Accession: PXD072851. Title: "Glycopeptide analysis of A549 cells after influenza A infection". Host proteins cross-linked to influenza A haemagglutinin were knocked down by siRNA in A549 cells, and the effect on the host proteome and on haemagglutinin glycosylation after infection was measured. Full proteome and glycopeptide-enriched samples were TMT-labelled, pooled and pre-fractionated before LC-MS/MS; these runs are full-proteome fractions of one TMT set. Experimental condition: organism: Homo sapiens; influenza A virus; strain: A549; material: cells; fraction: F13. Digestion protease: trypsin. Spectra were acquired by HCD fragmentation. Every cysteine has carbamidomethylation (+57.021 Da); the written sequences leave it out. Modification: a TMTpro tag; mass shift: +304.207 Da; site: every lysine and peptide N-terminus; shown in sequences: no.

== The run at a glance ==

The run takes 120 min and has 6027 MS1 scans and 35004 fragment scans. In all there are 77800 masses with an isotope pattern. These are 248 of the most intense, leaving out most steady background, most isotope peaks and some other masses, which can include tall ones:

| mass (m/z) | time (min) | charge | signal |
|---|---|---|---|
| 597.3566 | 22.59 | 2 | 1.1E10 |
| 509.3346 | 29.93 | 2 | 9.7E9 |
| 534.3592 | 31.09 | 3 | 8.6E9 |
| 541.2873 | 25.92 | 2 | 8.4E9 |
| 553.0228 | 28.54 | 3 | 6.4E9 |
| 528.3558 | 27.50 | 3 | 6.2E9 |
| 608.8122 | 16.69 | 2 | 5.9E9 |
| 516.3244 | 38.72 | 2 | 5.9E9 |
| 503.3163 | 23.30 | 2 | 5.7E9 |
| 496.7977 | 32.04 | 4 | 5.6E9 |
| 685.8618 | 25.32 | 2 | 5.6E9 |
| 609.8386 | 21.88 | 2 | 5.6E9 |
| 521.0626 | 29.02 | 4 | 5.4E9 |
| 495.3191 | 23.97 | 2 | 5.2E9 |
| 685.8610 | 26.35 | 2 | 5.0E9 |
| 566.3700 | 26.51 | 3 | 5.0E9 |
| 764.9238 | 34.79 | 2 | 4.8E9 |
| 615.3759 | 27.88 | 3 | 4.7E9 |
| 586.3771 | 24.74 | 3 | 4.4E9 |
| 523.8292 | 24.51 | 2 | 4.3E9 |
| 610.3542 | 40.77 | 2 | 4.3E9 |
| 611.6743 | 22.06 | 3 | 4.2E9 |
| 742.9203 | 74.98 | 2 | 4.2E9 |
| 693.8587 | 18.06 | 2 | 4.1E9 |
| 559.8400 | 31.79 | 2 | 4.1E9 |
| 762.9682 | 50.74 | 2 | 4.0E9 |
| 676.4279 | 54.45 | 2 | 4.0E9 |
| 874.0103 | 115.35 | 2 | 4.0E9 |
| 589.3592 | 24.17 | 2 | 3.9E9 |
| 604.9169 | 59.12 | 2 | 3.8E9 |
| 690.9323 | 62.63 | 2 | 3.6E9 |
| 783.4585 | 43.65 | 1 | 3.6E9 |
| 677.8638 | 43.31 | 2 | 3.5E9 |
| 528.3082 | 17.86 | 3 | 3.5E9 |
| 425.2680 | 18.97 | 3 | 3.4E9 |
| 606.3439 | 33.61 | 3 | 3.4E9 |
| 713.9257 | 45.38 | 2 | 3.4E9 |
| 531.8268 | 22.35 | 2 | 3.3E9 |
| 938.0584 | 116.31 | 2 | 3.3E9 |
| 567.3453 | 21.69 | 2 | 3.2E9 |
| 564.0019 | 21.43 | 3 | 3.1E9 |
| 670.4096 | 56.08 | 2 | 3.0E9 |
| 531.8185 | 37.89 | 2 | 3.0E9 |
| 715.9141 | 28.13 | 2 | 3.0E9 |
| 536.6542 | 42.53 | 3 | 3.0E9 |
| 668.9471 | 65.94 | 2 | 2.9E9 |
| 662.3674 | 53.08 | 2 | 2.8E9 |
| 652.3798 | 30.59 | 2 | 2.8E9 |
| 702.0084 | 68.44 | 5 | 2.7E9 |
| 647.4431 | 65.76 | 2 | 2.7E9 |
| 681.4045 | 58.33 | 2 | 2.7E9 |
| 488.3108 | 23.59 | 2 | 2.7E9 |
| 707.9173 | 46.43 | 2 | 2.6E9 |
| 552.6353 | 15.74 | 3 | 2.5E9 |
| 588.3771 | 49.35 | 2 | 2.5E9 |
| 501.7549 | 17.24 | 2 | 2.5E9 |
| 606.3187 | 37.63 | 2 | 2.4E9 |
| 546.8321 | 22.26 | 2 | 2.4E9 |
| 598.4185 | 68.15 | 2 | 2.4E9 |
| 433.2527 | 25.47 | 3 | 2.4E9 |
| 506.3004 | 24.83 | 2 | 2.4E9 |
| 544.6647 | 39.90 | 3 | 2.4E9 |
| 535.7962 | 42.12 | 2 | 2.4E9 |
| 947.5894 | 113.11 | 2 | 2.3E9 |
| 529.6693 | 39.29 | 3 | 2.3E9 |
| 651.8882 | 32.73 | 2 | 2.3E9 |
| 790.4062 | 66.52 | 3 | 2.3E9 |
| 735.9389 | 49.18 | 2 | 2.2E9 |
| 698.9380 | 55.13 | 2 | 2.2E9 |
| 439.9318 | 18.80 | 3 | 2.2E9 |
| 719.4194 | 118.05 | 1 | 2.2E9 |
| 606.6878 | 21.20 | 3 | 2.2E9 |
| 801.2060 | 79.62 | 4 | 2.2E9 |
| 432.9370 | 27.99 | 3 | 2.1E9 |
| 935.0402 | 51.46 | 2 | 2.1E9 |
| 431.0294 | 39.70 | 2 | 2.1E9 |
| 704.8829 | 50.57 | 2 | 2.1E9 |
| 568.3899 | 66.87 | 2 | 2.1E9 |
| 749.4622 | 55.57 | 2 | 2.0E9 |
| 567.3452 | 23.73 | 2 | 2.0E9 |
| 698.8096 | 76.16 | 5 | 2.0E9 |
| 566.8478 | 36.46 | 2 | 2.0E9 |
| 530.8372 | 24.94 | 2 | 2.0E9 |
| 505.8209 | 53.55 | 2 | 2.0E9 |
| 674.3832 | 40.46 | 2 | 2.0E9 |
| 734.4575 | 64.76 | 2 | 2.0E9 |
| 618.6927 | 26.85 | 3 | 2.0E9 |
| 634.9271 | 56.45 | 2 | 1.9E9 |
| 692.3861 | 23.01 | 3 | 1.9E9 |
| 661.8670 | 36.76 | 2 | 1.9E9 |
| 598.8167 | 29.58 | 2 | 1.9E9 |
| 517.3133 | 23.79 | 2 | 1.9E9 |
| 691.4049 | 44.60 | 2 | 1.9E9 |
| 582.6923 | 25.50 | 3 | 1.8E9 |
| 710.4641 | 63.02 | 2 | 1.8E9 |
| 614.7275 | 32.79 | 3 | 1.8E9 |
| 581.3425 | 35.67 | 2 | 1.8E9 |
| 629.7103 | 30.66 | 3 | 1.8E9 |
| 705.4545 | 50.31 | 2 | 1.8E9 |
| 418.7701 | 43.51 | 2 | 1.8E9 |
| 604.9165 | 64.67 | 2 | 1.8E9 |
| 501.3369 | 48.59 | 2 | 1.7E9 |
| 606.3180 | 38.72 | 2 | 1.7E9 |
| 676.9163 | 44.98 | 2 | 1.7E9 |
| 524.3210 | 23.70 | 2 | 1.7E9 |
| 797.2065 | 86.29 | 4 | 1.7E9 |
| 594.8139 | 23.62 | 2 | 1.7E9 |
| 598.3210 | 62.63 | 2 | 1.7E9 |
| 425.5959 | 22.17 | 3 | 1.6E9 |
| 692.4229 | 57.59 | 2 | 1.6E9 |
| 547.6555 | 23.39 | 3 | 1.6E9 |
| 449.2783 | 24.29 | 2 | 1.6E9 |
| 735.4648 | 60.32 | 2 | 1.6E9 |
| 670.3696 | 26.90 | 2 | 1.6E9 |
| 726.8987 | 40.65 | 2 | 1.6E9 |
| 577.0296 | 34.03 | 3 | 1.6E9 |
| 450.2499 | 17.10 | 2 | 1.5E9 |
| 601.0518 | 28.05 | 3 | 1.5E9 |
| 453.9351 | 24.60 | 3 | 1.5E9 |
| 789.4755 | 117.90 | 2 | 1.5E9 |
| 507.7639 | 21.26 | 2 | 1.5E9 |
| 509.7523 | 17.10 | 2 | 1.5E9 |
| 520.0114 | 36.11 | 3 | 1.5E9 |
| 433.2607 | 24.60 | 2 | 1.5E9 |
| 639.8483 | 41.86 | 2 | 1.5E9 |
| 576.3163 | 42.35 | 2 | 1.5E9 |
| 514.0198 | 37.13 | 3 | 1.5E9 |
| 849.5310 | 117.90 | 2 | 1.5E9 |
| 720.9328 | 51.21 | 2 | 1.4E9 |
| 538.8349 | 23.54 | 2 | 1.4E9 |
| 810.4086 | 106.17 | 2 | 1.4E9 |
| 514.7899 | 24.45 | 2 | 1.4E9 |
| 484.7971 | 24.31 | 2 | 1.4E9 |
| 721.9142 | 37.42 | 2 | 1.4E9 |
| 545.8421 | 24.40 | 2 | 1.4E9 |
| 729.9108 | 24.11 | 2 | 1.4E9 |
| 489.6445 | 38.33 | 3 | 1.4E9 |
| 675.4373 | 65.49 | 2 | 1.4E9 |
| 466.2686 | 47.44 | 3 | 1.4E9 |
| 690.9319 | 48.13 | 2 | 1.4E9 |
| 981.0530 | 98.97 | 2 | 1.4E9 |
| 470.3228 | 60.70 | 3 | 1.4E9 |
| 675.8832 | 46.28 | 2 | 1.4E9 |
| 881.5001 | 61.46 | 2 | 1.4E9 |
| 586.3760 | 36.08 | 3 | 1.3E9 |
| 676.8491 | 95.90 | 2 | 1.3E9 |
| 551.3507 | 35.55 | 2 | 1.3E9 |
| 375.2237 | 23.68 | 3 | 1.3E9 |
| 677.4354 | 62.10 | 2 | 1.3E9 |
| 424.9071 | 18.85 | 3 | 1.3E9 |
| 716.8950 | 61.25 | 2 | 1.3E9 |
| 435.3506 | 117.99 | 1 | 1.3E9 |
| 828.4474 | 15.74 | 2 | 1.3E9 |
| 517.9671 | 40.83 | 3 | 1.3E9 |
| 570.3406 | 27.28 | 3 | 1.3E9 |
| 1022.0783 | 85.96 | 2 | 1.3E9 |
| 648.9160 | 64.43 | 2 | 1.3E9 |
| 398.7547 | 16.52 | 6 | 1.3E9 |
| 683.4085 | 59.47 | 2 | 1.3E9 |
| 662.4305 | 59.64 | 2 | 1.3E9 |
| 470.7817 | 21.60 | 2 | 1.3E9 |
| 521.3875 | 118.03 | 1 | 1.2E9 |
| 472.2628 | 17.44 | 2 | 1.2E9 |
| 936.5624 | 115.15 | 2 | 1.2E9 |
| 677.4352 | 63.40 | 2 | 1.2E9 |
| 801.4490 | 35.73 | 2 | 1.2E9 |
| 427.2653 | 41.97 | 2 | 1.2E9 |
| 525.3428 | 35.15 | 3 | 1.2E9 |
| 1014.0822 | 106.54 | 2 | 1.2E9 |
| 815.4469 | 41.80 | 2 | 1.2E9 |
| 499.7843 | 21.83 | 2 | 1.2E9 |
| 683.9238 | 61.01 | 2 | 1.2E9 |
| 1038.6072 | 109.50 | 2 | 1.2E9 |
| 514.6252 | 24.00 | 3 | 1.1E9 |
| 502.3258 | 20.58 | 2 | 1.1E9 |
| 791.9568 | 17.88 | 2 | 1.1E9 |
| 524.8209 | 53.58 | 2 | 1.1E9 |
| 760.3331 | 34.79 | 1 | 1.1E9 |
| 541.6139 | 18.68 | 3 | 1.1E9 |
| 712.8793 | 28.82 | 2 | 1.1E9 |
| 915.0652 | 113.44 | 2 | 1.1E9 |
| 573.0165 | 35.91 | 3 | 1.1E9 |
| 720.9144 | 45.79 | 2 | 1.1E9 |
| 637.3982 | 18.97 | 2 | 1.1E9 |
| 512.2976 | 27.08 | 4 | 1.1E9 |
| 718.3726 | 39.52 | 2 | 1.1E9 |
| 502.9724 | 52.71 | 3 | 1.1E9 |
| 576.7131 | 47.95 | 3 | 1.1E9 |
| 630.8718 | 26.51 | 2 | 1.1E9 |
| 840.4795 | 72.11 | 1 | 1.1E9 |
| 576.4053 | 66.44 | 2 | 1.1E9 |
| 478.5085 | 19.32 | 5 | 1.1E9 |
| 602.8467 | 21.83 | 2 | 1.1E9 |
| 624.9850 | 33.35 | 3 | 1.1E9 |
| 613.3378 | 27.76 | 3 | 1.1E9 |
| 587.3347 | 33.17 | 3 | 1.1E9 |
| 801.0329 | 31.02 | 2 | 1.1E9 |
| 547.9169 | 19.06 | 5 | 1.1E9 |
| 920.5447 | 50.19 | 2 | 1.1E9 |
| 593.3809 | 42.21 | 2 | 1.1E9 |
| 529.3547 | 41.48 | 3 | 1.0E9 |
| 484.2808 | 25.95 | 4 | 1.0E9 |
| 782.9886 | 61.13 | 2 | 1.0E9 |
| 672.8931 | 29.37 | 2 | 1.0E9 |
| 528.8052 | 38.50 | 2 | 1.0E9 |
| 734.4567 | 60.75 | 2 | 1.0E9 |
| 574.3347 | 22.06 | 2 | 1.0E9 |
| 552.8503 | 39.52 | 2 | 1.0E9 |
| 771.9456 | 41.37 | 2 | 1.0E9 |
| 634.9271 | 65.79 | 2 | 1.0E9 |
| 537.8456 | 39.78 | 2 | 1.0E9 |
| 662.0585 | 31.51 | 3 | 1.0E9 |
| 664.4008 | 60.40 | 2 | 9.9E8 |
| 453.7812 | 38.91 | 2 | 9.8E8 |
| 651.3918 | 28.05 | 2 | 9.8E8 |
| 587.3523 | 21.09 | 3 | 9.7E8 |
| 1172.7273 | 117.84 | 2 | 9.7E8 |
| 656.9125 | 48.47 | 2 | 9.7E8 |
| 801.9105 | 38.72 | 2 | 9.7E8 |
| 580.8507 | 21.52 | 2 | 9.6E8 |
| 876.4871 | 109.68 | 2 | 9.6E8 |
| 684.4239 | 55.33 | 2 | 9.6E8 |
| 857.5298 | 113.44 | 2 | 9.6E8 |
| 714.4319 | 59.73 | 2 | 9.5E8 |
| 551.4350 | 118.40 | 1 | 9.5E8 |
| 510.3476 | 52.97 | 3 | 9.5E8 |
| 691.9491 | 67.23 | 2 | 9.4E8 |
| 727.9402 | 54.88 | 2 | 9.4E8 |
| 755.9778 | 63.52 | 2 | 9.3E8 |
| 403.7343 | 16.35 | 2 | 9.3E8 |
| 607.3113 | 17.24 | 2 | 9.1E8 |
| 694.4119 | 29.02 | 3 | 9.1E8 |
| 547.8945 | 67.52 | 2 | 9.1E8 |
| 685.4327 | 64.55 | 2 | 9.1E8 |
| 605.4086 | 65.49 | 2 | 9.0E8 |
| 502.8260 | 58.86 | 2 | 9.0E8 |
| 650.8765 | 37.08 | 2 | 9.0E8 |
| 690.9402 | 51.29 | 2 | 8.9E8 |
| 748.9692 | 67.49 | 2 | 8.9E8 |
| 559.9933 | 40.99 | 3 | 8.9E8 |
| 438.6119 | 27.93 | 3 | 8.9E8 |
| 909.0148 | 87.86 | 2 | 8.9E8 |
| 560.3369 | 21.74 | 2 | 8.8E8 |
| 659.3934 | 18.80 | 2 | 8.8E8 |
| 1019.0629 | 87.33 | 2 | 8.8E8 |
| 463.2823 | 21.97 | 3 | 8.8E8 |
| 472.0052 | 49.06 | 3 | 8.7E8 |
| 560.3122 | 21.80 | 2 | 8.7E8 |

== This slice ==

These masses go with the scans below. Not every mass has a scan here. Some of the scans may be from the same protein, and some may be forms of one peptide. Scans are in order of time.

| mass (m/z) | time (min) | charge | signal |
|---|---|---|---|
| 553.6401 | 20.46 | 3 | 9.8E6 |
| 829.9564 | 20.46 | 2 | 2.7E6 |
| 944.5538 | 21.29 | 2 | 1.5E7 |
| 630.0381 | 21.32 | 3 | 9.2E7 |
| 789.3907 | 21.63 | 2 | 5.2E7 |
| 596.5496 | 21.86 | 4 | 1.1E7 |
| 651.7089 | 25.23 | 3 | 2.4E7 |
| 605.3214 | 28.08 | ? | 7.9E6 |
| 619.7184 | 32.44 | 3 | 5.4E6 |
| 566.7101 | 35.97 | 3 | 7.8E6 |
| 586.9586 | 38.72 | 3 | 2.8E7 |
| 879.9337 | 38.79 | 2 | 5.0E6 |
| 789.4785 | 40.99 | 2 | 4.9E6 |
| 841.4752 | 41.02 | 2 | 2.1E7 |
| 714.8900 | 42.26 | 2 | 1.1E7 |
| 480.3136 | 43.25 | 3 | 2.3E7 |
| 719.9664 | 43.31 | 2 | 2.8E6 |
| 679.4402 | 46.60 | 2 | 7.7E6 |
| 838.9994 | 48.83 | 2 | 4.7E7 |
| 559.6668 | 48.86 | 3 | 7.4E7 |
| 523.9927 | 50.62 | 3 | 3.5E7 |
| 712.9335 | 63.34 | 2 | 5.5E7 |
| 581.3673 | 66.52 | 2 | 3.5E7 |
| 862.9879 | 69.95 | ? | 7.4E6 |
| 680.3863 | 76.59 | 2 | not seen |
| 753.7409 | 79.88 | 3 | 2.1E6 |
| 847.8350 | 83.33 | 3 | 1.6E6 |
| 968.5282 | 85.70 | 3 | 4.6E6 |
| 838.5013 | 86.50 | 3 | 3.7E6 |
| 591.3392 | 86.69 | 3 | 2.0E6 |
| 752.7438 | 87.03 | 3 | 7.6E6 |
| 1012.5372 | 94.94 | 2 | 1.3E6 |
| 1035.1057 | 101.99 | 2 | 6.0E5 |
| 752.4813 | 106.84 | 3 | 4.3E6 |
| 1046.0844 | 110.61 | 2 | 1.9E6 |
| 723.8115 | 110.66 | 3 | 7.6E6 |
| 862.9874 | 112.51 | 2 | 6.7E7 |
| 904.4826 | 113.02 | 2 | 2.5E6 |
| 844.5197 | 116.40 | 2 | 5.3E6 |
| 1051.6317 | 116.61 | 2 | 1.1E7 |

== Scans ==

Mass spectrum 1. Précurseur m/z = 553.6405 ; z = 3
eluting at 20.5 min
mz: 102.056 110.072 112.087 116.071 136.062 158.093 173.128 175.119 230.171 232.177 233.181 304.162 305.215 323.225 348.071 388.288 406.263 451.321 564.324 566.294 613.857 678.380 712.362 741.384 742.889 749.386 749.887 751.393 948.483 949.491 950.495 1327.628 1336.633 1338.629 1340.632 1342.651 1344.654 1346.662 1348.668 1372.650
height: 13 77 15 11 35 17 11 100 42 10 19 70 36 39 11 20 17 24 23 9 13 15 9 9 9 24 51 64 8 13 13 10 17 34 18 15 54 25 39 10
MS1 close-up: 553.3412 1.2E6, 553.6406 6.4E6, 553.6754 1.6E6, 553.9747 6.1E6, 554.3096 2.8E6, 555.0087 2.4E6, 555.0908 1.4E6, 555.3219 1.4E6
Fragment ions:
175.12	y1 +R
304.16	y2 +E
406.26	b1 +T
566.29	b2 +C
564.32	b4^2 +EK
613.86	b5^2 +V
678.38	b6^2 +E
158.09	y1-17
102.06	immonium E
112.09	immonium R-17
305.22	intact tag
Peptide call: TCEKVEER (0.99)

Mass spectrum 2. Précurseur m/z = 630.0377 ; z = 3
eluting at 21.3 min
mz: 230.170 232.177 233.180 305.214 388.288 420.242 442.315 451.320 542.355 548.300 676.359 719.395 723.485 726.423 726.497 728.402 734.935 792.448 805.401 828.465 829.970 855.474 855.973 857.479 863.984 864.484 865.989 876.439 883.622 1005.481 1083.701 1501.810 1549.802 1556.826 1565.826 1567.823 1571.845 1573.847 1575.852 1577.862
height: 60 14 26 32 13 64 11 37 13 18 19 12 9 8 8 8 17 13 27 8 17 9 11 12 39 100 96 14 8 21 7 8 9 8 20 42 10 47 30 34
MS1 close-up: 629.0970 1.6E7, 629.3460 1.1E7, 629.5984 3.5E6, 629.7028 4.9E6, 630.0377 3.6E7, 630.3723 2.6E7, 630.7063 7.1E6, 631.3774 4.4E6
Fragment ions:
451.32	y1 +K
883.62	y2 +K
442.32	y2^2
1083.70	y4 +AE
542.36	y4^2
734.94	y7^2 +QQE
420.24	b1 +D
548.30	b2 +Q
676.36	b3 +Q
805.40	b4 +E
876.44	b5 +A
1005.48	b6 +E
719.40	b7^2 +K
726.42	y7-17^2
305.21	intact tag
Peptide call: DQQEAEKK (0.99)

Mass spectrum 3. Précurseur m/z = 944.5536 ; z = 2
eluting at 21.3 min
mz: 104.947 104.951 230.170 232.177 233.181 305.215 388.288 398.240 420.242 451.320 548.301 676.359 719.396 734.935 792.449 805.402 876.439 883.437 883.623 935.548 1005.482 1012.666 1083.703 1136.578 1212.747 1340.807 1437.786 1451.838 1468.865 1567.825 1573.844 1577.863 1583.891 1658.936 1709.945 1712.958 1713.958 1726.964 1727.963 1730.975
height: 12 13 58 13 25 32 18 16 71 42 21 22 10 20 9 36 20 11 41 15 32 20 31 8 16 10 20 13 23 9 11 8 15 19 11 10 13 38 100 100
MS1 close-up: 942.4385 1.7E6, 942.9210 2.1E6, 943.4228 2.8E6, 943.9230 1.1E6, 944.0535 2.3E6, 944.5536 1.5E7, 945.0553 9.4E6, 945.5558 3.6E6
The same neutral mass as scan 2, at another charge and at about the same time. Recurring here: that scan's b4, b5, b6, b7^2, y1, y2, y4 and y7^2.
Fragment ions:
451.32	y1 +K
883.62	y2 +K
1012.67	y3 +E
1083.70	y4 +A
1212.75	y5 +E
1340.81	y6 +Q
1468.87	y7 +Q
734.94	y7^2
420.24	b1 +D
548.30	b2 +Q
676.36	b3 +Q
805.40	b4 +E
876.44	b5 +A
1005.48	b6 +E
1437.79	b7 +K
719.40	b7^2
1451.84	y7-17
935.55	precursor-18^2
305.22	intact tag
Peptide call: DQQEAEKK (0.99)

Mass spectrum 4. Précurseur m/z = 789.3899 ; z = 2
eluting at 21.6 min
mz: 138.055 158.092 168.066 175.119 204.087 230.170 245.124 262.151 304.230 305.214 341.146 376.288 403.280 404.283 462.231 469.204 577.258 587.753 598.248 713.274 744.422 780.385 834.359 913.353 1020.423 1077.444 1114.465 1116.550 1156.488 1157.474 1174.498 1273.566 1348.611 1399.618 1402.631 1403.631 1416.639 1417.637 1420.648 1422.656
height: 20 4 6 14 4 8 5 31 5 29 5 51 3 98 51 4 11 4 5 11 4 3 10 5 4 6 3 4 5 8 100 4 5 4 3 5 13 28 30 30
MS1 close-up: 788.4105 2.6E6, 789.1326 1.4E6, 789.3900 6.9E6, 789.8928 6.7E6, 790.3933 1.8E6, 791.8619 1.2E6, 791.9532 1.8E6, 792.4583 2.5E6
Fragment ions:
175.12	y1 +R
262.15	y2 +S
462.23	y4 +AE
577.26	y5 +D
834.36	y7 +QE
1020.42	y9 +GE
1077.44	y10 +G
1174.50	y11 +P
587.75	y11^2
404.28	b1 +V
744.42	b5
1116.55	b8 +QED
158.09	y1-17
245.12	y2-17
1156.49	y11-18
1157.47	y11-17
376.29	a1
780.39	precursor-18^2
341.15	int. PGGE
469.20	int. PGGEQ
598.25	int. PGGEQE
305.21	intact tag
Peptide call: VPGGEQEDAESR (0.99)

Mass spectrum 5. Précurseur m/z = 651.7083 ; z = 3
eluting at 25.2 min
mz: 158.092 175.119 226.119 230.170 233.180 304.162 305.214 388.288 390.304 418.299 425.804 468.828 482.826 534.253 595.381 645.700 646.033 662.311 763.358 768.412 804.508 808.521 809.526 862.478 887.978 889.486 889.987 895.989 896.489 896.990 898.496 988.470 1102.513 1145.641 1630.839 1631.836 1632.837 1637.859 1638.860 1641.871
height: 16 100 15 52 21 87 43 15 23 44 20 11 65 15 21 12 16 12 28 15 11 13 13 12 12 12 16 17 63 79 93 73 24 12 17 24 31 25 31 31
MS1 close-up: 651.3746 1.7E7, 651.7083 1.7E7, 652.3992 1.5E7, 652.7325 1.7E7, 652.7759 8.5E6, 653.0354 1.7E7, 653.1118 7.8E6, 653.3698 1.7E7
Fragment ions:
175.12	y1 +R
304.16	y2 +E
534.25	y4 +TE
662.31	y5 +Q
763.36	y6 +T
988.47	y8 +PQ
1102.51	y9 +N
418.30	b1 +L
425.80	b2^2 +K
482.83	b3^2 +N
595.38	b5^2 +PQ
158.09	y1-17
390.30	a1
645.70	precursor-17^3
226.12	int. PQ
305.21	intact tag
646.03	precursor-17^3 isotope
Peptide call: LKNPQTQTEER as its M+1 isotope (0.99)

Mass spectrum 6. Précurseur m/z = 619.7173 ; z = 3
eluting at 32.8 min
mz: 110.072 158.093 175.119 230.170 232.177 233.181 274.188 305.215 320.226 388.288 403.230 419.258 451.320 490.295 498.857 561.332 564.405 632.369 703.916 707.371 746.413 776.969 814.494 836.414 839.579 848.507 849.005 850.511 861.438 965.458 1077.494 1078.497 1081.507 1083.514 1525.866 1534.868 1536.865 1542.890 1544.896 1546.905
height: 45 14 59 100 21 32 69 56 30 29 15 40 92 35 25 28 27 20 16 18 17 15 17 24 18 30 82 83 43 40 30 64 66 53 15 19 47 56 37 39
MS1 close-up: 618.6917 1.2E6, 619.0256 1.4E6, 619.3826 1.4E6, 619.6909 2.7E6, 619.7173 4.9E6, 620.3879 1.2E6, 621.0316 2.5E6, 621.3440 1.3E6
Fragment ions:
451.32	y1 +K
564.41	y2 +L
498.86	y3^2 +K
419.26	b1 +N
490.30	b2 +A
561.33	b3 +A
632.37	b4 +A
746.41	b5 +N
861.44	b6 +D
703.92	b8^2 +KL
305.22	intact tag
Peptide call: NAAANDKLK (0.99)

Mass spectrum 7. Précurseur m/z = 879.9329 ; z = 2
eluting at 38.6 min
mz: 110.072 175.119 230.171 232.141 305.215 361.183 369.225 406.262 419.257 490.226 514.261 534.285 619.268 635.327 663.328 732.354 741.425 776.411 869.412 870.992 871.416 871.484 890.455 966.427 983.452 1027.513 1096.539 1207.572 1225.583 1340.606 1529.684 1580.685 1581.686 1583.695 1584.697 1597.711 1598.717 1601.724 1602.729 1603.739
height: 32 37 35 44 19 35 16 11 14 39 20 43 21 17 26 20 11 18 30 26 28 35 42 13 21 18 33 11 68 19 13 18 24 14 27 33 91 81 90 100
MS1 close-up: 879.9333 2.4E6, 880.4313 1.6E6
Fragment ions:
175.12	y1 +R
232.14	y2 +G
361.18	y3 +E
490.23	y4 +E
619.27	y5 +E
732.35	y6 +L
869.41	y7 +H
983.45	y8 +N
1096.54	y9 +L
1225.58	y10 +E
1340.61	y11 +D
419.26	b1 +N
534.29	b2 +D
663.33	b3 +E
776.41	b4 +L
890.46	b5 +N
1027.51	b6 +H
514.26	b6^2
635.33	b8^2 +LE
966.43	y8-17
1207.57	y10-18
871.42	precursor-17^2
110.07	immonium H
305.22	intact tag
Peptide call: NDELNHLEEEGR (0.99)

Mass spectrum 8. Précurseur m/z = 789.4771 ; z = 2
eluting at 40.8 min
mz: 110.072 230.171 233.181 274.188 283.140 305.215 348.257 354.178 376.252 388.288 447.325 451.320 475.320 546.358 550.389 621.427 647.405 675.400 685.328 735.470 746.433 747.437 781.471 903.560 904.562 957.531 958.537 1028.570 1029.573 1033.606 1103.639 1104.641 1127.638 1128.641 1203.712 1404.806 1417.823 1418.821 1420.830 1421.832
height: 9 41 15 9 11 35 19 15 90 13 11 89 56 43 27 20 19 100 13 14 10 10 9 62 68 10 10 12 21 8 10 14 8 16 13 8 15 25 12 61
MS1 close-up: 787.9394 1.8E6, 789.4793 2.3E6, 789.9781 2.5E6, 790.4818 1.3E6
Fragment ions:
451.32	y1 +K
550.39	y2 +V
621.43	y3 +A
735.47	y4 +N
903.56	y6 +PA
1103.64	y8 +AE
376.25	b1 +A
475.32	b2 +V
546.36	b3 +A
675.40	b4 +E
957.53	b7 +PAN
1028.57	b8 +A
1127.64	b9 +V
348.26	a1
447.33	a2
647.41	a4
283.14	int. PAN
354.18	int. PANA
305.22	intact tag
904.56	y6 isotope
958.54	b7 isotope
Peptide call: AVAEPANAVK (0.99)

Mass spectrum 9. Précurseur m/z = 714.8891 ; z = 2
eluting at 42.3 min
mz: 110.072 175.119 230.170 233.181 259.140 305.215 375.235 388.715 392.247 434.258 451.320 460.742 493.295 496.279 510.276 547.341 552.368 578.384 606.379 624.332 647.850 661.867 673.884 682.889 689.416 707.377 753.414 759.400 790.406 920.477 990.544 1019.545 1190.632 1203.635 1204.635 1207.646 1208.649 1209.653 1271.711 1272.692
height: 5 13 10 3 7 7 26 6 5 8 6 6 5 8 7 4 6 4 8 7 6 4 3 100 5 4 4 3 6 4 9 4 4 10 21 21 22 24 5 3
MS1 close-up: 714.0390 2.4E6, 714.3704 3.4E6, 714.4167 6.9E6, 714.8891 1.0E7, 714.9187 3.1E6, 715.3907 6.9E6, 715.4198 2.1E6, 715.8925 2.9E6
Fragment ions:
175.12	y1 +R
375.24	y3 +VT
392.25	b1 +S
493.30	b2 +T
606.38	b3 +L
753.41	b4 +M(+15.99)
259.14	y2-17
759.40	y7-64
689.42	b4-64
990.54	b7-64
578.38	a3
682.89	precursor-64^2
305.22	intact tag
Peptide call: STLM(+15.99)VSDVTR (0.99)

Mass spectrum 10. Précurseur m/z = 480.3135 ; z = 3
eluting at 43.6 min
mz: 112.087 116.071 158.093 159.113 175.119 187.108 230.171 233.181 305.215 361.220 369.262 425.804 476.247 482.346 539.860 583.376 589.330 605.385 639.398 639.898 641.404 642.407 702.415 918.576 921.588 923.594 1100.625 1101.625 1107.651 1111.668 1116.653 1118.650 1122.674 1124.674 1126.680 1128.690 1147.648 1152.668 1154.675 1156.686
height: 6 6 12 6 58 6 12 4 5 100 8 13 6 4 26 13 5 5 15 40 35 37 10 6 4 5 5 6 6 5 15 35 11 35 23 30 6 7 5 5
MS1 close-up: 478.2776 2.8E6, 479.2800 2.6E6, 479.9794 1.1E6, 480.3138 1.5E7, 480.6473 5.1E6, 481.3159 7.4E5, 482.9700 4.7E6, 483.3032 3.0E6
Fragment ions:
175.12	y1 +R
361.22	y3 +SV
476.25	y4 +D
589.33	y5 +I
702.42	y6 +I
369.26	b1^2 +K
425.80	b2^2 +I
482.35	b3^2 +I
539.86	b4^2 +D
583.38	b5^2 +S
158.09	y1-17
112.09	immonium R-17
305.22	intact tag
Peptide call: KIIDSVR (0.99)

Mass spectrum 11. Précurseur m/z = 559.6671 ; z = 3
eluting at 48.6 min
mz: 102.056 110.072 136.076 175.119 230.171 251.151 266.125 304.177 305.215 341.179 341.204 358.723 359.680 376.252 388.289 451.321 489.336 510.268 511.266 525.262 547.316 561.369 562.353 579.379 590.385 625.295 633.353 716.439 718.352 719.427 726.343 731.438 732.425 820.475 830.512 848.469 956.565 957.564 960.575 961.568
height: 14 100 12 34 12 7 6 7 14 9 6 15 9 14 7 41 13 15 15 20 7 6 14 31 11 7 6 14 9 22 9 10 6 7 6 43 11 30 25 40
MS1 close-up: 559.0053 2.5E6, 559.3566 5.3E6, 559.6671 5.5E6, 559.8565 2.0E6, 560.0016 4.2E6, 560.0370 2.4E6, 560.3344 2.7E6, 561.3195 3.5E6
Fragment ions:
451.32	y1 +K
579.38	y2 +Q
716.44	y3 +H
358.72	y3^2
376.25	b1 +A
489.34	b2 +L
590.39	b3 +T
719.43	b4 +E
848.47	b5 +E
561.37	y2-18
562.35	y2-17
820.48	a5
251.15	int. LH
266.13	int. HQ
102.06	immonium E
110.07	immonium H
305.22	intact tag
Peptide call: ALTEELHQK (0.99)

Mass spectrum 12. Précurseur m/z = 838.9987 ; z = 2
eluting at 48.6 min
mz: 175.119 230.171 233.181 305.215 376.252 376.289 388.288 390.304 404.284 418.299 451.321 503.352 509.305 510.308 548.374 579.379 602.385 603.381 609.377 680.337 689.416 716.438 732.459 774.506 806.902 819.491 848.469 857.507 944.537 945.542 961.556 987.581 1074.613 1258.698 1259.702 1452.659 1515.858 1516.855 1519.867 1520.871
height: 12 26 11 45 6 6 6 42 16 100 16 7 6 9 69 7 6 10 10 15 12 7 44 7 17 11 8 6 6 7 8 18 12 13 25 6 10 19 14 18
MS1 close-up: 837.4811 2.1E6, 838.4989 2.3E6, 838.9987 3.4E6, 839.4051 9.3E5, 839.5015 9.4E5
Same neutral mass as scan 11, at another charge and at about the same time. Recurring here: that scan's b1, b5, y1, y2 and y3.
Fragment ions:
451.32	y1 +K
579.38	y2 +Q
716.44	y3 +H
376.25	b1 +A
848.47	b5
961.56	b6 +L
305.22	intact tag
Peptide call: ALTEELHQK (0.90)
Likely co-fragmented peptide: LPSSPASPSPK (2+), giving y2 548.37, b3 602.39, b4 689.42, y4 732.46, y5 819.49, b6 857.51, b7 944.54, y7 987.58, y8 1074.61, y10 1258.70

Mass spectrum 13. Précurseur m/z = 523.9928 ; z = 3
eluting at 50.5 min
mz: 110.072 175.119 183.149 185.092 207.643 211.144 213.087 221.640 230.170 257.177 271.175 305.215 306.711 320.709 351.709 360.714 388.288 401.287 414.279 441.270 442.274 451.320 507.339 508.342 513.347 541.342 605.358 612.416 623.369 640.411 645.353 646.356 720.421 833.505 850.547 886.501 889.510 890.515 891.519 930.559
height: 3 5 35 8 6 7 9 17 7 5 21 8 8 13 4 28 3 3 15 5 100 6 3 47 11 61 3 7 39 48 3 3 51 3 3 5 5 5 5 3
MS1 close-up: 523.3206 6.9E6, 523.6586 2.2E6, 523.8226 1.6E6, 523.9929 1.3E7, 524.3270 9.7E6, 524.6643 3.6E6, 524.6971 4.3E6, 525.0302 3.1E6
Fragment ions:
451.32	y1 +K
508.34	y2 +G
623.37	y3 +D
720.42	y4 +P
360.71	y4^2
833.51	y5 +L
930.56	y6 +P
442.27	b1 +H
221.64	b1^2
541.34	b2 +V
271.18	b2^2
640.41	b3 +V
320.71	b3^2
850.55	b5 +PL
605.36	y3-18
351.71	y4-18^2
414.28	a1
513.35	a2
612.42	a3
183.15	int. PL-28
185.09	int. PD-28
211.14	int. PL
213.09	int. PD
110.07	immonium H
305.22	intact tag
Peptide call: HVVPLPDGK (0.99)

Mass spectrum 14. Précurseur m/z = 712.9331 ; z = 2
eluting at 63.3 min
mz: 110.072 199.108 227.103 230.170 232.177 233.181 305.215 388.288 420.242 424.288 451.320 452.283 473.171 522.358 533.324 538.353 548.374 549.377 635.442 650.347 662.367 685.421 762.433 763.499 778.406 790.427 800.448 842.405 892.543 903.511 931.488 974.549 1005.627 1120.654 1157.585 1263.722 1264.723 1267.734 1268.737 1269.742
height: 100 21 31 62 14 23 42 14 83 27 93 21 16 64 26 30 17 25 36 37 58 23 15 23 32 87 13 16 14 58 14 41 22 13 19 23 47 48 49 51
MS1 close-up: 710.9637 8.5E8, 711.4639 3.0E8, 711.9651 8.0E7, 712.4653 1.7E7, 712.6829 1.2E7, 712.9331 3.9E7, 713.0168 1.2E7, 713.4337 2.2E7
Fragment ions:
451.32	y1 +K
522.36	y2 +A
635.44	y3 +L
763.50	y4 +Q
892.54	y5 +E
1005.63	y6 +L
420.24	b1 +D
533.32	b2 +L
662.37	b3 +E
790.43	b4 +Q
903.51	b5 +L
974.55	b6 +A
762.43	a4
305.22	intact tag
Peptide call: DLEQLAK (0.90) / DIEQIAK (0.10)
The I/L forms fit the peaks equally well.

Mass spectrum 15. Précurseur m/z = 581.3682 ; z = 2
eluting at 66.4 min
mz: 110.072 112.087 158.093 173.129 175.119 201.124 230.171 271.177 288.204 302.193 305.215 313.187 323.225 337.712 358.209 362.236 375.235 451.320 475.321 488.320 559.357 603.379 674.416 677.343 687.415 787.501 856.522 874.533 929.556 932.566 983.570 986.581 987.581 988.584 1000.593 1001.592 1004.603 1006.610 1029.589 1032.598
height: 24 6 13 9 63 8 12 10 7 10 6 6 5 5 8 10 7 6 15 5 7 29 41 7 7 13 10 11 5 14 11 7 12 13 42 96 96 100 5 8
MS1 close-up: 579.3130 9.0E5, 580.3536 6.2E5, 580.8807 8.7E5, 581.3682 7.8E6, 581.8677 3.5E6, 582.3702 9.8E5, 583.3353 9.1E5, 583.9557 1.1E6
Fragment ions:
175.12	y1 +R
288.20	y2 +L
375.24	y3 +S
488.32	y4 +L
559.36	y5 +A
687.42	y6 +Q
362.24	b1 +G
475.32	b2 +L
603.38	b3 +Q
674.42	b4 +A
787.50	b5 +L
874.53	b6 +S
158.09	y1-17
271.18	y2-17
358.21	y3-17
856.52	b6-18
313.19	int. LQA
112.09	immonium R-17
305.22	intact tag
Peptide call: GLQALSLR (0.99)

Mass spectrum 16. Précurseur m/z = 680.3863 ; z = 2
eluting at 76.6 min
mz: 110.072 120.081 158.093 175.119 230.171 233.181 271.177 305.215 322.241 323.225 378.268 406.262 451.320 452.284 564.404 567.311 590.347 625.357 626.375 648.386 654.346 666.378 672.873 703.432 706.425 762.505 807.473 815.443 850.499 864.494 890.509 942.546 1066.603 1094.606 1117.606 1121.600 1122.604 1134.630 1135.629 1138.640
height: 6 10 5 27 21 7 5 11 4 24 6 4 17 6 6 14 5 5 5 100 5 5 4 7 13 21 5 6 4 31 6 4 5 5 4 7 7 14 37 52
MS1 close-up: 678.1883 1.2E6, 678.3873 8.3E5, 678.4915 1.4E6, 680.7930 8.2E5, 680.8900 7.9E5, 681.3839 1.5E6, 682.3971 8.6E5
Fragment ions:
175.12	y1 +R
706.43	y6
807.47	y7 +T
406.26	b1 +T
654.35	b3 +M(+15.99)T
158.09	y1-17
271.18	y2-17
890.51	y8-64
590.35	b3-64
703.43	b4-64
850.50	b5-64
378.27	a1
648.39	precursor-64^2
120.08	immonium F
305.22	intact tag
Peptide call: TM(+15.99)TLFSALR (0.99)

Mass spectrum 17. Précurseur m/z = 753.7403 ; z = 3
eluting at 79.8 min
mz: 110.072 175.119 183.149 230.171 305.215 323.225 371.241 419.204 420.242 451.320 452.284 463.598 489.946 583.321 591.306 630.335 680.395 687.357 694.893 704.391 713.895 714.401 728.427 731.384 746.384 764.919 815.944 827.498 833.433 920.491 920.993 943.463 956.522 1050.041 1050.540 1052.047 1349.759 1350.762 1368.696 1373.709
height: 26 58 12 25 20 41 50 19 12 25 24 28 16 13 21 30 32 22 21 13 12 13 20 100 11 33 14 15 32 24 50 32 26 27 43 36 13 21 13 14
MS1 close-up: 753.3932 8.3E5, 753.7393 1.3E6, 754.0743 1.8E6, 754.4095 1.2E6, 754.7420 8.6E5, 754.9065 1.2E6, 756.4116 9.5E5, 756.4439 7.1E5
Fragment ions:
175.12	y1 +R
630.34	y5
731.38	y6 +T
943.46	y8 +PD
713.90	y12^2
920.49	y16^2
420.24	b1 +D
591.31	b3 +GN
704.39	b4 +L
833.43	b5 +E
764.92	b11^2
419.20	y3-17
687.36	b4-17
371.24	int. LTR
305.22	intact tag
714.40	y12^2 isotope
920.99	y16^2 isotope
Peptide call: DGNLELLTRPDTPPW(+3.99)AR (0.85)

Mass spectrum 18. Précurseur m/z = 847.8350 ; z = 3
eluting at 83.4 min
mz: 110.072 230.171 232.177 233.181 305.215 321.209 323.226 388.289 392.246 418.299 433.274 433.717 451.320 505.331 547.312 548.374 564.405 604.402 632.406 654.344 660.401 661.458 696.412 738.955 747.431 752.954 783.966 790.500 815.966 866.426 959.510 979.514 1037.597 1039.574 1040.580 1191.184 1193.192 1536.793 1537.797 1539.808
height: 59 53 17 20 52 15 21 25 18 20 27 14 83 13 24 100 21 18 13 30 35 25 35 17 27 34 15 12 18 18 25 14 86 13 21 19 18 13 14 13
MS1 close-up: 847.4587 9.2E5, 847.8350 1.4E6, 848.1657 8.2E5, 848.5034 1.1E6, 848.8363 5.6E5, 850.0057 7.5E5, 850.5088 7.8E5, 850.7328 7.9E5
Fragment ions:
451.32	y1 +K
564.41	y2 +L
1037.60	y6
433.27	b1 +Q
547.31	b2 +N
660.40	b3 +I
747.43	b4 +S
959.51	b6 +PD
696.41	b7^2 +K
752.95	b8^2 +I
632.41	a3
305.22	intact tag
Peptide call: QNISPDKIPW(+31.99)SALK (0.85)

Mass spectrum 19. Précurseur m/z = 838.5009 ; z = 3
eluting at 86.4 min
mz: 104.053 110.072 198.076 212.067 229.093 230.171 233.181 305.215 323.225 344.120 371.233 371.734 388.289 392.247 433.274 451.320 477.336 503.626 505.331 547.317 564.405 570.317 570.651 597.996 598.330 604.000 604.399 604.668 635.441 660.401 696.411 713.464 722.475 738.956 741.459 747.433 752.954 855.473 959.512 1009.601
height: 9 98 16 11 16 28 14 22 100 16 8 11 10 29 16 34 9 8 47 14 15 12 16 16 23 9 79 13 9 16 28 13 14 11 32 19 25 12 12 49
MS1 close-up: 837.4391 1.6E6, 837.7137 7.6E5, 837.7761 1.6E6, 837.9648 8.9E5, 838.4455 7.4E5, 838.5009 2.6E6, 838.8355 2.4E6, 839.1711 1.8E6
Compared with scan 18, this peptide measures about 28.00 Da lighter. The peaks in common include that scan's b2, b3, b4, b6, b7^2, b8^2, y1 and y2. Shifted by that mass: scan 18's y6 to 1009.60.
Fragment ions:
451.32	y1 +K
564.41	y2 +L
635.44	y3 +A
722.48	y4 +S
1009.60	y6 +PW(+3.99)
433.27	b1 +Q
547.32	b2 +N
660.40	b3 +I
747.43	b4 +S
959.51	b6 +PD
696.41	b7^2 +K
752.95	b8^2 +I
305.22	intact tag
Peptide call: QNISPDKIPW(+3.99)SALK (0.90)

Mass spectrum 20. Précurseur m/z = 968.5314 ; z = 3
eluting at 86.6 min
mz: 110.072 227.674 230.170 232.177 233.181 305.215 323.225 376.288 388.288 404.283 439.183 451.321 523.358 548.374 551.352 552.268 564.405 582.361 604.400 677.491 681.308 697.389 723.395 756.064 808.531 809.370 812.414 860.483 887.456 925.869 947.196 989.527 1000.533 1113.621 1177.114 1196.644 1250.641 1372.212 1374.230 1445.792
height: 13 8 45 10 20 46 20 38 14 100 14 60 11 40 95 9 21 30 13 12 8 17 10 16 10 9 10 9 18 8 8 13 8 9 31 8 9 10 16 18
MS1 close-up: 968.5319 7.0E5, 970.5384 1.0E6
Fragment ions:
451.32	y1 +K
582.36	y2 +M
697.39	y3 +D
812.41	y4 +D
1445.79	y7 +SNK
723.40	y7^2
1177.11	y15^2
1250.64	y16^2 +F
404.28	b1 +V
551.35	b2 +F
860.48	b5 +PPD
989.53	b6 +E
376.29	a1
523.36	a2
439.18	int. PPDE
552.27	int. PPDEI
681.31	int. PPDEIE
305.22	intact tag
Peptide call: VFPPDEIEQVSNKDDMK (0.99)

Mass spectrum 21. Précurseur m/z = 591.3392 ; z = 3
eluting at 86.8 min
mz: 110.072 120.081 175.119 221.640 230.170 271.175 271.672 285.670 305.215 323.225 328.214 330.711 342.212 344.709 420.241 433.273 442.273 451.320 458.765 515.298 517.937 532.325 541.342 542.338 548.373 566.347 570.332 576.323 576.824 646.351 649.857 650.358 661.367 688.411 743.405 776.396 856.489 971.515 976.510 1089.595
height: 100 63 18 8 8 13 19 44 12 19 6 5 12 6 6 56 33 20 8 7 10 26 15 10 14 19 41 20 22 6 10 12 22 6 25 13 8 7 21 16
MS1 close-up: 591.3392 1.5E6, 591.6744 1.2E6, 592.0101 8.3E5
Fragment ions:
175.12	y1 +R
532.33	y4 +PLF
661.37	y5 +E
776.40	y6 +D
976.51	y8 +SI
1089.60	y9 +L
433.27	b1 +Q
570.33	b2 +H
285.67	b2^2
342.21	b3^2 +L
442.27	b5^2 +LS
515.30	y4-17
542.34	a2
110.07	immonium H
120.08	immonium F
305.22	intact tag
Peptide call: QHLLSIDEPLFR (0.99)

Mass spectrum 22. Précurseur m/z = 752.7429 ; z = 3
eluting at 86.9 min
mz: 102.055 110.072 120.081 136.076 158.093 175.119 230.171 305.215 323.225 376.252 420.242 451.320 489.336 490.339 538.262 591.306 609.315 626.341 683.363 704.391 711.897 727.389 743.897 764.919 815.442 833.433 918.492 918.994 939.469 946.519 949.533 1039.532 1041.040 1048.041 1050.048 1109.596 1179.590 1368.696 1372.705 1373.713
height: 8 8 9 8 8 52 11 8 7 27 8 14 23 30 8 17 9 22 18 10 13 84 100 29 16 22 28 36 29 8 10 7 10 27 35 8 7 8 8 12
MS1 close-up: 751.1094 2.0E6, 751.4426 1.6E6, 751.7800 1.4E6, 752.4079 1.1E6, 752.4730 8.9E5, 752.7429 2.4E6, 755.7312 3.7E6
Fragment ions:
175.12	y1 +R
626.34	y5
727.39	y6 +T
939.47	y8 +PD
711.90	y12^2
918.49	y16^2
420.24	b1 +D
591.31	b3 +GN
704.39	b4 +L
833.43	b5 +E
946.52	b6 +L
764.92	b11^2
815.44	b12^2 +T
158.09	y1-17
609.32	y5-17
1179.59	y10-17
102.06	immonium E
305.22	intact tag
918.99	y16^2 isotope
Peptide call: DGNLELLTRPDTPPWAR as its M+1 isotope (0.99)

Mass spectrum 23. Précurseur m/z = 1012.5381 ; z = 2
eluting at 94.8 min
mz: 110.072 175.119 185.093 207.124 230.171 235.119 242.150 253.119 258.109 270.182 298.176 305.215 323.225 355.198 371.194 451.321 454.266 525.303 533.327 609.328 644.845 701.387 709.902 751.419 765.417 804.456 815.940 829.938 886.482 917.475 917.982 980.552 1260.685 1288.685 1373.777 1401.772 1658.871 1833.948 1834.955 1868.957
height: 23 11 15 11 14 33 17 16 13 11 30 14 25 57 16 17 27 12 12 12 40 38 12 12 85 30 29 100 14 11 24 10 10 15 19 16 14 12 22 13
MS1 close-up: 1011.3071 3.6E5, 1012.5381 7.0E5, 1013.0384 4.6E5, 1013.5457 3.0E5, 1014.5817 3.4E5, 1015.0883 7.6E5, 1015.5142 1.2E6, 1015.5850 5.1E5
Fragment ions:
253.12	y2 +SF
533.33	b2 +LD
804.46	b4 +RD
609.33	b9^2
1288.69	b10 +A
644.85	b10^2
1401.77	b11 +L
701.39	b11^2
765.42	b12^2 +Q
1658.87	b13 +E
829.94	b13^2
886.48	b14^2 +I
1260.69	a10
1373.78	a11
242.15	int. LQ
258.11	int. QE
371.19	int. LQE
305.22	intact tag
Peptide call: LDRDPASGTALQEISF (0.99)

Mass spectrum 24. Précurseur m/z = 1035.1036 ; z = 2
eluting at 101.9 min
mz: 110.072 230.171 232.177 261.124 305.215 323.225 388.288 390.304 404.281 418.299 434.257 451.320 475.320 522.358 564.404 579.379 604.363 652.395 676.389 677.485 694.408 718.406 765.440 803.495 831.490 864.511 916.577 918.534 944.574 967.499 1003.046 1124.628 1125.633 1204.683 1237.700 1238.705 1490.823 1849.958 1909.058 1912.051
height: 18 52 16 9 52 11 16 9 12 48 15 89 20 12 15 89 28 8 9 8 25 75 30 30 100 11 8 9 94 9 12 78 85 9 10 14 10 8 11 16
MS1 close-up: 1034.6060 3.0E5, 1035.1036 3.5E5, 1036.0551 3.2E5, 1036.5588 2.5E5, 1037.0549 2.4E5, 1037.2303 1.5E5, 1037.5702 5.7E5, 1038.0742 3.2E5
Fragment ions:
451.32	y1 +K
522.36	y2 +A
579.38	y3 +G
694.41	y4 +D
765.44	y5 +A
864.51	y6 +V
1124.63	y8 +PY
418.30	b1 +L
475.32	b2 +G
604.36	b3 +E
718.41	b4 +N
831.49	b5 +I
944.57	b6 +I
1204.68	b8 +PY
676.39	y4-18
390.30	a1
803.50	a5
916.58	a6
261.12	int. PY
305.22	intact tag
1125.63	y8 isotope
Peptide call: LGENIIPYVADGAK as its M+1 isotope (0.99)

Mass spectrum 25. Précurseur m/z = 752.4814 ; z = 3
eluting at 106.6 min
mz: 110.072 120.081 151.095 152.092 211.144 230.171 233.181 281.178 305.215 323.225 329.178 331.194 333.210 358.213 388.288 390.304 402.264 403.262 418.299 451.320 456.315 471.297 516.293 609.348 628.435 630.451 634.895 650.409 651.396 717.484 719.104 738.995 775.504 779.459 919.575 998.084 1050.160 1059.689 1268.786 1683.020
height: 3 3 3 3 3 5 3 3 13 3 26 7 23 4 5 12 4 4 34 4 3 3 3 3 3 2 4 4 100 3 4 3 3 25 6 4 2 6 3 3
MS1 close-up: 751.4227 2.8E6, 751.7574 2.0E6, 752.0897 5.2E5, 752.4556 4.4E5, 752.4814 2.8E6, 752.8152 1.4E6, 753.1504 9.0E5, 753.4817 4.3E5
Fragment ions:
451.32	y1 +K
779.46	y5
1268.79	y7 +GK
634.90	y7^2
919.58	y12^2
418.30	b1 +I
628.44	b3 +PL
775.50	b4 +F
739.00	b8^2
390.30	a1
358.21	int. PLF
471.30	int. PLFL
120.08	immonium F
305.22	intact tag
Peptide call: IPLFLVGKPGSSK (0.99)

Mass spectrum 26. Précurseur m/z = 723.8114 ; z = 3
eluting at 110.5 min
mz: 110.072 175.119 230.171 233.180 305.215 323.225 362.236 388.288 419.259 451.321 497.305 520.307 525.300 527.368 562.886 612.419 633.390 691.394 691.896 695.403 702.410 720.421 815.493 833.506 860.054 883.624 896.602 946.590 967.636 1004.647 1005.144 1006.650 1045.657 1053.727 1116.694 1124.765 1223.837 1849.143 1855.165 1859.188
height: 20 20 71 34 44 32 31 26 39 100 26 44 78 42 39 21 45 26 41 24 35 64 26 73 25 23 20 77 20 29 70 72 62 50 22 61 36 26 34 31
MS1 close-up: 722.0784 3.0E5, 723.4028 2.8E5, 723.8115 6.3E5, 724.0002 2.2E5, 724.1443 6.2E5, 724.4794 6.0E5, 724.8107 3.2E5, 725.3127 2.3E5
Fragment ions:
451.32	y1 +K
883.62	y2 +K
1053.73	y4 +GL
527.37	y4^2
1124.77	y5 +A
562.89	y5^2
1223.84	y6 +V
612.42	y6^2
419.26	b1 +N
520.31	b2 +T
633.39	b3 +I
720.42	b4 +S
833.51	b5 +L
946.59	b6 +L
1045.66	b7 +V
1116.69	b8 +A
860.05	b11^2 +GLK
702.41	b4-18
815.49	b5-18
305.22	intact tag
Peptide call: NTISLLVAGLKK (0.99)

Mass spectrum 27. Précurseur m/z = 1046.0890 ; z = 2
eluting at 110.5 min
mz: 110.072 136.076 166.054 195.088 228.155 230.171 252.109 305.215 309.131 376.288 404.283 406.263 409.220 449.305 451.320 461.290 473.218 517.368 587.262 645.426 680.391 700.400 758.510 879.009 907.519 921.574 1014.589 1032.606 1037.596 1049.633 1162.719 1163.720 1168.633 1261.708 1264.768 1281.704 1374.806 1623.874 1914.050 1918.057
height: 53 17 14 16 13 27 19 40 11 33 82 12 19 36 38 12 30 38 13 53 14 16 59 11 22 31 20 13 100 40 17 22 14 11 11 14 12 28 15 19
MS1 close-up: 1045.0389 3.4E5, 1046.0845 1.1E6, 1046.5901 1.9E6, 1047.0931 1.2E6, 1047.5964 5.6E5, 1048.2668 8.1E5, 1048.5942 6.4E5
Fragment ions:
166.05	y1 +M(+15.99)
473.22	y4 +HGL
587.26	y5 +N
404.28	b1 +V
517.37	b2 +L
645.43	b3 +Q
758.51	b4 +L
921.57	b5 +Y
1049.63	b6 +Q
1162.72	b7 +I
409.22	y4-64
1032.61	b6-17
1374.81	b9-17
376.29	a1
195.09	int. HG
252.11	int. NH
309.13	int. NHG
110.07	immonium H
136.08	immonium Y
305.22	intact tag
1163.72	b7 isotope
Peptide call: VLQLYQITQINHGLM(+15.99) (0.99)

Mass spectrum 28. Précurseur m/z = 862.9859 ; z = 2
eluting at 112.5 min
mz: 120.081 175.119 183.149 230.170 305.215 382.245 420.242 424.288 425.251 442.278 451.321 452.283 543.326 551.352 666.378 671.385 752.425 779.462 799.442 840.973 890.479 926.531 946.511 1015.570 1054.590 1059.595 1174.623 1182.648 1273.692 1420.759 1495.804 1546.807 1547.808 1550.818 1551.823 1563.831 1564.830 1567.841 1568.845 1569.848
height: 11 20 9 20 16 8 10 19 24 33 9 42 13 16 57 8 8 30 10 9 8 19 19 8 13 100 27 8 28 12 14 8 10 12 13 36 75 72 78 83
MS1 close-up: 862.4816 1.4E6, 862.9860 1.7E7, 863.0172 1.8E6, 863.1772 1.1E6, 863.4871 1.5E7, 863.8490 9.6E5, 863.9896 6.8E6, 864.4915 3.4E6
Fragment ions:
175.12	y1 +R
442.28	y4 +PLG
543.33	y5 +T
671.39	y6 +Q
799.44	y7 +Q
946.51	y8 +F
1059.60	y9 +I
1174.62	y10 +D
1273.69	y11 +V
452.28	b1 +F
551.35	b2 +V
666.38	b3 +D
779.46	b4 +I
926.53	b5 +F
1054.59	b6 +Q
1182.65	b7 +Q
425.25	y4-17
424.29	a1
120.08	immonium F
305.22	intact tag
Peptide call: FVDIFQQTPLGR (0.99)

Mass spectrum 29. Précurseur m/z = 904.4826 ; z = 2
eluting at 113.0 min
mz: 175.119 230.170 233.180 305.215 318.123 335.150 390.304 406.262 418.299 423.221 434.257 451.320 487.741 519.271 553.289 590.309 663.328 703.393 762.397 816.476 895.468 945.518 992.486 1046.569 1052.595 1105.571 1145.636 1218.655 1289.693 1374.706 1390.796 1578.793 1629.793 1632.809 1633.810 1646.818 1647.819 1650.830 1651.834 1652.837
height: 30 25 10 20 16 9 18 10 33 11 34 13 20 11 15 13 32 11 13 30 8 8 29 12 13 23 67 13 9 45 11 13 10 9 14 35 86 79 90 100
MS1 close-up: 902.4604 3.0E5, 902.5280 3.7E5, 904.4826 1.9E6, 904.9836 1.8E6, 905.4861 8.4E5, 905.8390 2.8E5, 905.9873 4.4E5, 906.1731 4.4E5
Fragment ions:
175.12	y1 +R
335.15	y2 +C
519.27	y4 +AL
590.31	y5 +A
703.39	y6 +L
816.48	y7 +L
945.52	y8 +E
1046.57	y9 +T
1145.64	y10 +V
1374.71	y13 +GGD
434.26	b1 +E
663.33	b4 +GGD
762.40	b5 +V
992.49	b7 +TE
1105.57	b8 +L
1218.66	b9 +L
1289.69	b10 +A
318.12	y2-17
406.26	a1
895.47	precursor-18^2
305.22	intact tag
Peptide call: EGGDVTELLAALCR (0.99)

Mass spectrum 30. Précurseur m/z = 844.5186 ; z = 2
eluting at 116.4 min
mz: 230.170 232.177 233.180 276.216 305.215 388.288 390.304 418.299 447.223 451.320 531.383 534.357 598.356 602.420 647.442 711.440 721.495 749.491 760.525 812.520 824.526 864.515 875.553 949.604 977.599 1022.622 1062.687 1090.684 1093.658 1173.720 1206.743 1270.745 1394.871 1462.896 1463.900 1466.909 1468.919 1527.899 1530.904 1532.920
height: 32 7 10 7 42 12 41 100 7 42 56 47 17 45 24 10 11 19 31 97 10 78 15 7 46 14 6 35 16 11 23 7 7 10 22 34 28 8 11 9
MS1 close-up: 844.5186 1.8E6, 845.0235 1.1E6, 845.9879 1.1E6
Fragment ions:
451.32	y1 +K
598.36	y2 +M(+15.99)
711.44	y3 +L
824.53	y4 +L
1270.75	y8
418.30	b1 +I
531.38	b2 +L
602.42	b3 +A
749.49	b4 +F
864.52	b5 +D
977.60	b6 +L
1090.68	b7 +L
534.36	y2-64
647.44	y3-64
760.53	y4-64
875.55	y5-64
1022.62	y6-64
1093.66	y7-64
1206.74	y8-64
1173.72	b8-64
390.30	a1
721.50	a4
949.60	a6
1062.69	a7
812.52	precursor-64^2
447.22	int. LAFD
305.22	intact tag
Peptide call: ILAFDLLM(+15.99)K (0.99)

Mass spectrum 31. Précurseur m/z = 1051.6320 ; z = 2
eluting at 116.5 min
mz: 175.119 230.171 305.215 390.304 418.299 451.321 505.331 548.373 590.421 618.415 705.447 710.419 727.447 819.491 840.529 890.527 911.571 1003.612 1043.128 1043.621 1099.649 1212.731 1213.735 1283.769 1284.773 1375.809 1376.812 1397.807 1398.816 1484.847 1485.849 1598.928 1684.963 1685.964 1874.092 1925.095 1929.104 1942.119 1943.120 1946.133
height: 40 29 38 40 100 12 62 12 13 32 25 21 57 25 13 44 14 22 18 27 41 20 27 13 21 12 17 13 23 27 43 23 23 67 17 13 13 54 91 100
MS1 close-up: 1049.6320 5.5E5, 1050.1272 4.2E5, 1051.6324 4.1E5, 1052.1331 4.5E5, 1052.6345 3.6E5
Fragment ions:
175.12	y1 +R
727.45	y6
840.53	y7 +L
911.57	y8 +A
1099.65	y10 +ST
1212.73	y11 +I
1283.77	y12 +A
1397.81	y13 +N
1484.85	y14 +S
1684.96	y16 +SL
418.30	b1 +L
505.33	b2 +S
618.42	b3 +L
705.45	b4 +S
819.49	b5 +N
890.53	b6 +A
1003.61	b7 +I
1375.81	b11
710.42	y6-17
390.30	a1
590.42	a3
305.22	intact tag
1213.74	y11 isotope
1376.81	b11 isotope
1485.85	y14 isotope
Peptide call: LSLSNAISTALPLTQLR (0.99)

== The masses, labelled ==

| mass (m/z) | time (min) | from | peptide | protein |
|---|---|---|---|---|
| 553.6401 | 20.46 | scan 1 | TCEKVEER | DYNC1H1 |
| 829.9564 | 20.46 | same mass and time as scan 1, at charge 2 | TCEKVEER | DYNC1H1 |
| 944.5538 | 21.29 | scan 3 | DQQEAEKK | DYNC1H1 |
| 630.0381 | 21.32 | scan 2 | DQQEAEKK | DYNC1H1 |
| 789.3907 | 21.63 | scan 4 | VPGGEQEDAESR | RNF213 |
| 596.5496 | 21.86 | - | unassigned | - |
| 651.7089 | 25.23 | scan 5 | LKNPQTQTEER as its M+1 isotope | RNF213 |
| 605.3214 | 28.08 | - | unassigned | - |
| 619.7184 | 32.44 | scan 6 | NAAANDKLK | DYNC1H1 |
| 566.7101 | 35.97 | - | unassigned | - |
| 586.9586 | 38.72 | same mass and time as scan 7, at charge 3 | NDELNHLEEEGR | RNF213 |
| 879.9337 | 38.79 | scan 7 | NDELNHLEEEGR | RNF213 |
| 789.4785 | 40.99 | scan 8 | AVAEPANAVK | RNF213 |
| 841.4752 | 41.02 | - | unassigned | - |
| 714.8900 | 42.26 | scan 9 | STLM(+15.99)VSDVTR | RNF213 |
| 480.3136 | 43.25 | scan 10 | KIIDSVR | DYNC1H1 |
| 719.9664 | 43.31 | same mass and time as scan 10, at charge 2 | KIIDSVR | DYNC1H1 |
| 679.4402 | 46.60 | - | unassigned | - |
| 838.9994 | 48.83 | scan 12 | ALTEELHQK | RNF213 |
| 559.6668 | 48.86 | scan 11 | ALTEELHQK | RNF213 |
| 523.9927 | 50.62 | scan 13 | HVVPLPDGK | RNF213 |
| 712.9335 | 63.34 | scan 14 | DLEQLAK | RNF213 (or a close relative) |
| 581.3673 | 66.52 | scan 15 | GLQALSLR | RNF213 |
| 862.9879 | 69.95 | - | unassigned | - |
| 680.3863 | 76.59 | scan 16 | TM(+15.99)TLFSALR | DYNC1H1 |
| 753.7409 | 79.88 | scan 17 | DGNLELLTRPDTPPW(+3.99)AR | RNF213 |
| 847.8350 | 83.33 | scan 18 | QNISPDKIPW(+31.99)SALK | DYNC1H1 |
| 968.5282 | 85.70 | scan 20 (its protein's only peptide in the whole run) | VFPPDEIEQVSNKDDMK | MTCH1 (rests on one peptide) |
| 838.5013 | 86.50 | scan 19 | QNISPDKIPW(+3.99)SALK | DYNC1H1 |
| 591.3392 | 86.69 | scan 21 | QHLLSIDEPLFR | RNF213 |
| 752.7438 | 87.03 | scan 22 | DGNLELLTRPDTPPWAR as its M+1 isotope | RNF213 |
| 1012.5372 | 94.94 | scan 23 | LDRDPASGTALQEISF | DYNC1H1 |
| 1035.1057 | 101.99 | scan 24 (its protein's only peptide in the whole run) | LGENIIPYVADGAK as its M+1 isotope | THADA (rests on one peptide) |
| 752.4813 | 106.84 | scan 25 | IPLFLVGKPGSSK | RNF213 |
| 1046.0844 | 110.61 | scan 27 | VLQLYQITQINHGLM(+15.99) | DYNC1H1 |
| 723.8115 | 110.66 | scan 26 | NTISLLVAGLKK | DYNC1H1 |
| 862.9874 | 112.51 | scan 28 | FVDIFQQTPLGR | RNF213 |
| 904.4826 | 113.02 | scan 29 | EGGDVTELLAALCR | RNF213 |
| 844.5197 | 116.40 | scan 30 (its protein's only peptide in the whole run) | ILAFDLLM(+15.99)K | THADA (rests on one peptide) |
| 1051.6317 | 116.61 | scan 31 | LSLSNAISTALPLTQLR | DYNC1H1 |

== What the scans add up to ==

- Scans 1, 2, 3, 6, 10, 16, 18, 19, 23, 26, 27 and 31: 10 peptides of Cytoplasmic dynein 1 heavy chain 1 (DYNC1H1, Q14204). These scans cover residues 262-277, 791-810, 2207-2221, 2286-2292, 2602-2610, 3233-3241, 3246-3253, 4231-4244 and 4575-4591 of its 4646 residues.
- Scans 4, 5, 7, 8, 9, 11, 12, 13, 14, 15, 17, 21, 22, 25, 28 and 29: 14 peptides of E3 ubiquitin-protein ligase RNF213 (RNF213, Q63HN8). These scans cover residues 274-283, 597-605, 748-759, 1417-1424, 1665-1678, 2763-2775, 3029-3040, 3241-3249, 3448-3457, 3646-3662, 3739-3750, 4192-4203, 4623-4629 and 5141-5151 of its 5207 residues. 1 of the peptides could also come from a close relative.
- Scans 24 and 30: 2 peptides of tRNA (32-2'-O)-methyltransferase regulator THADA (THADA, Q6YHU6). These scans cover residues 804-812 and 1223-1236 of its 1953 residues.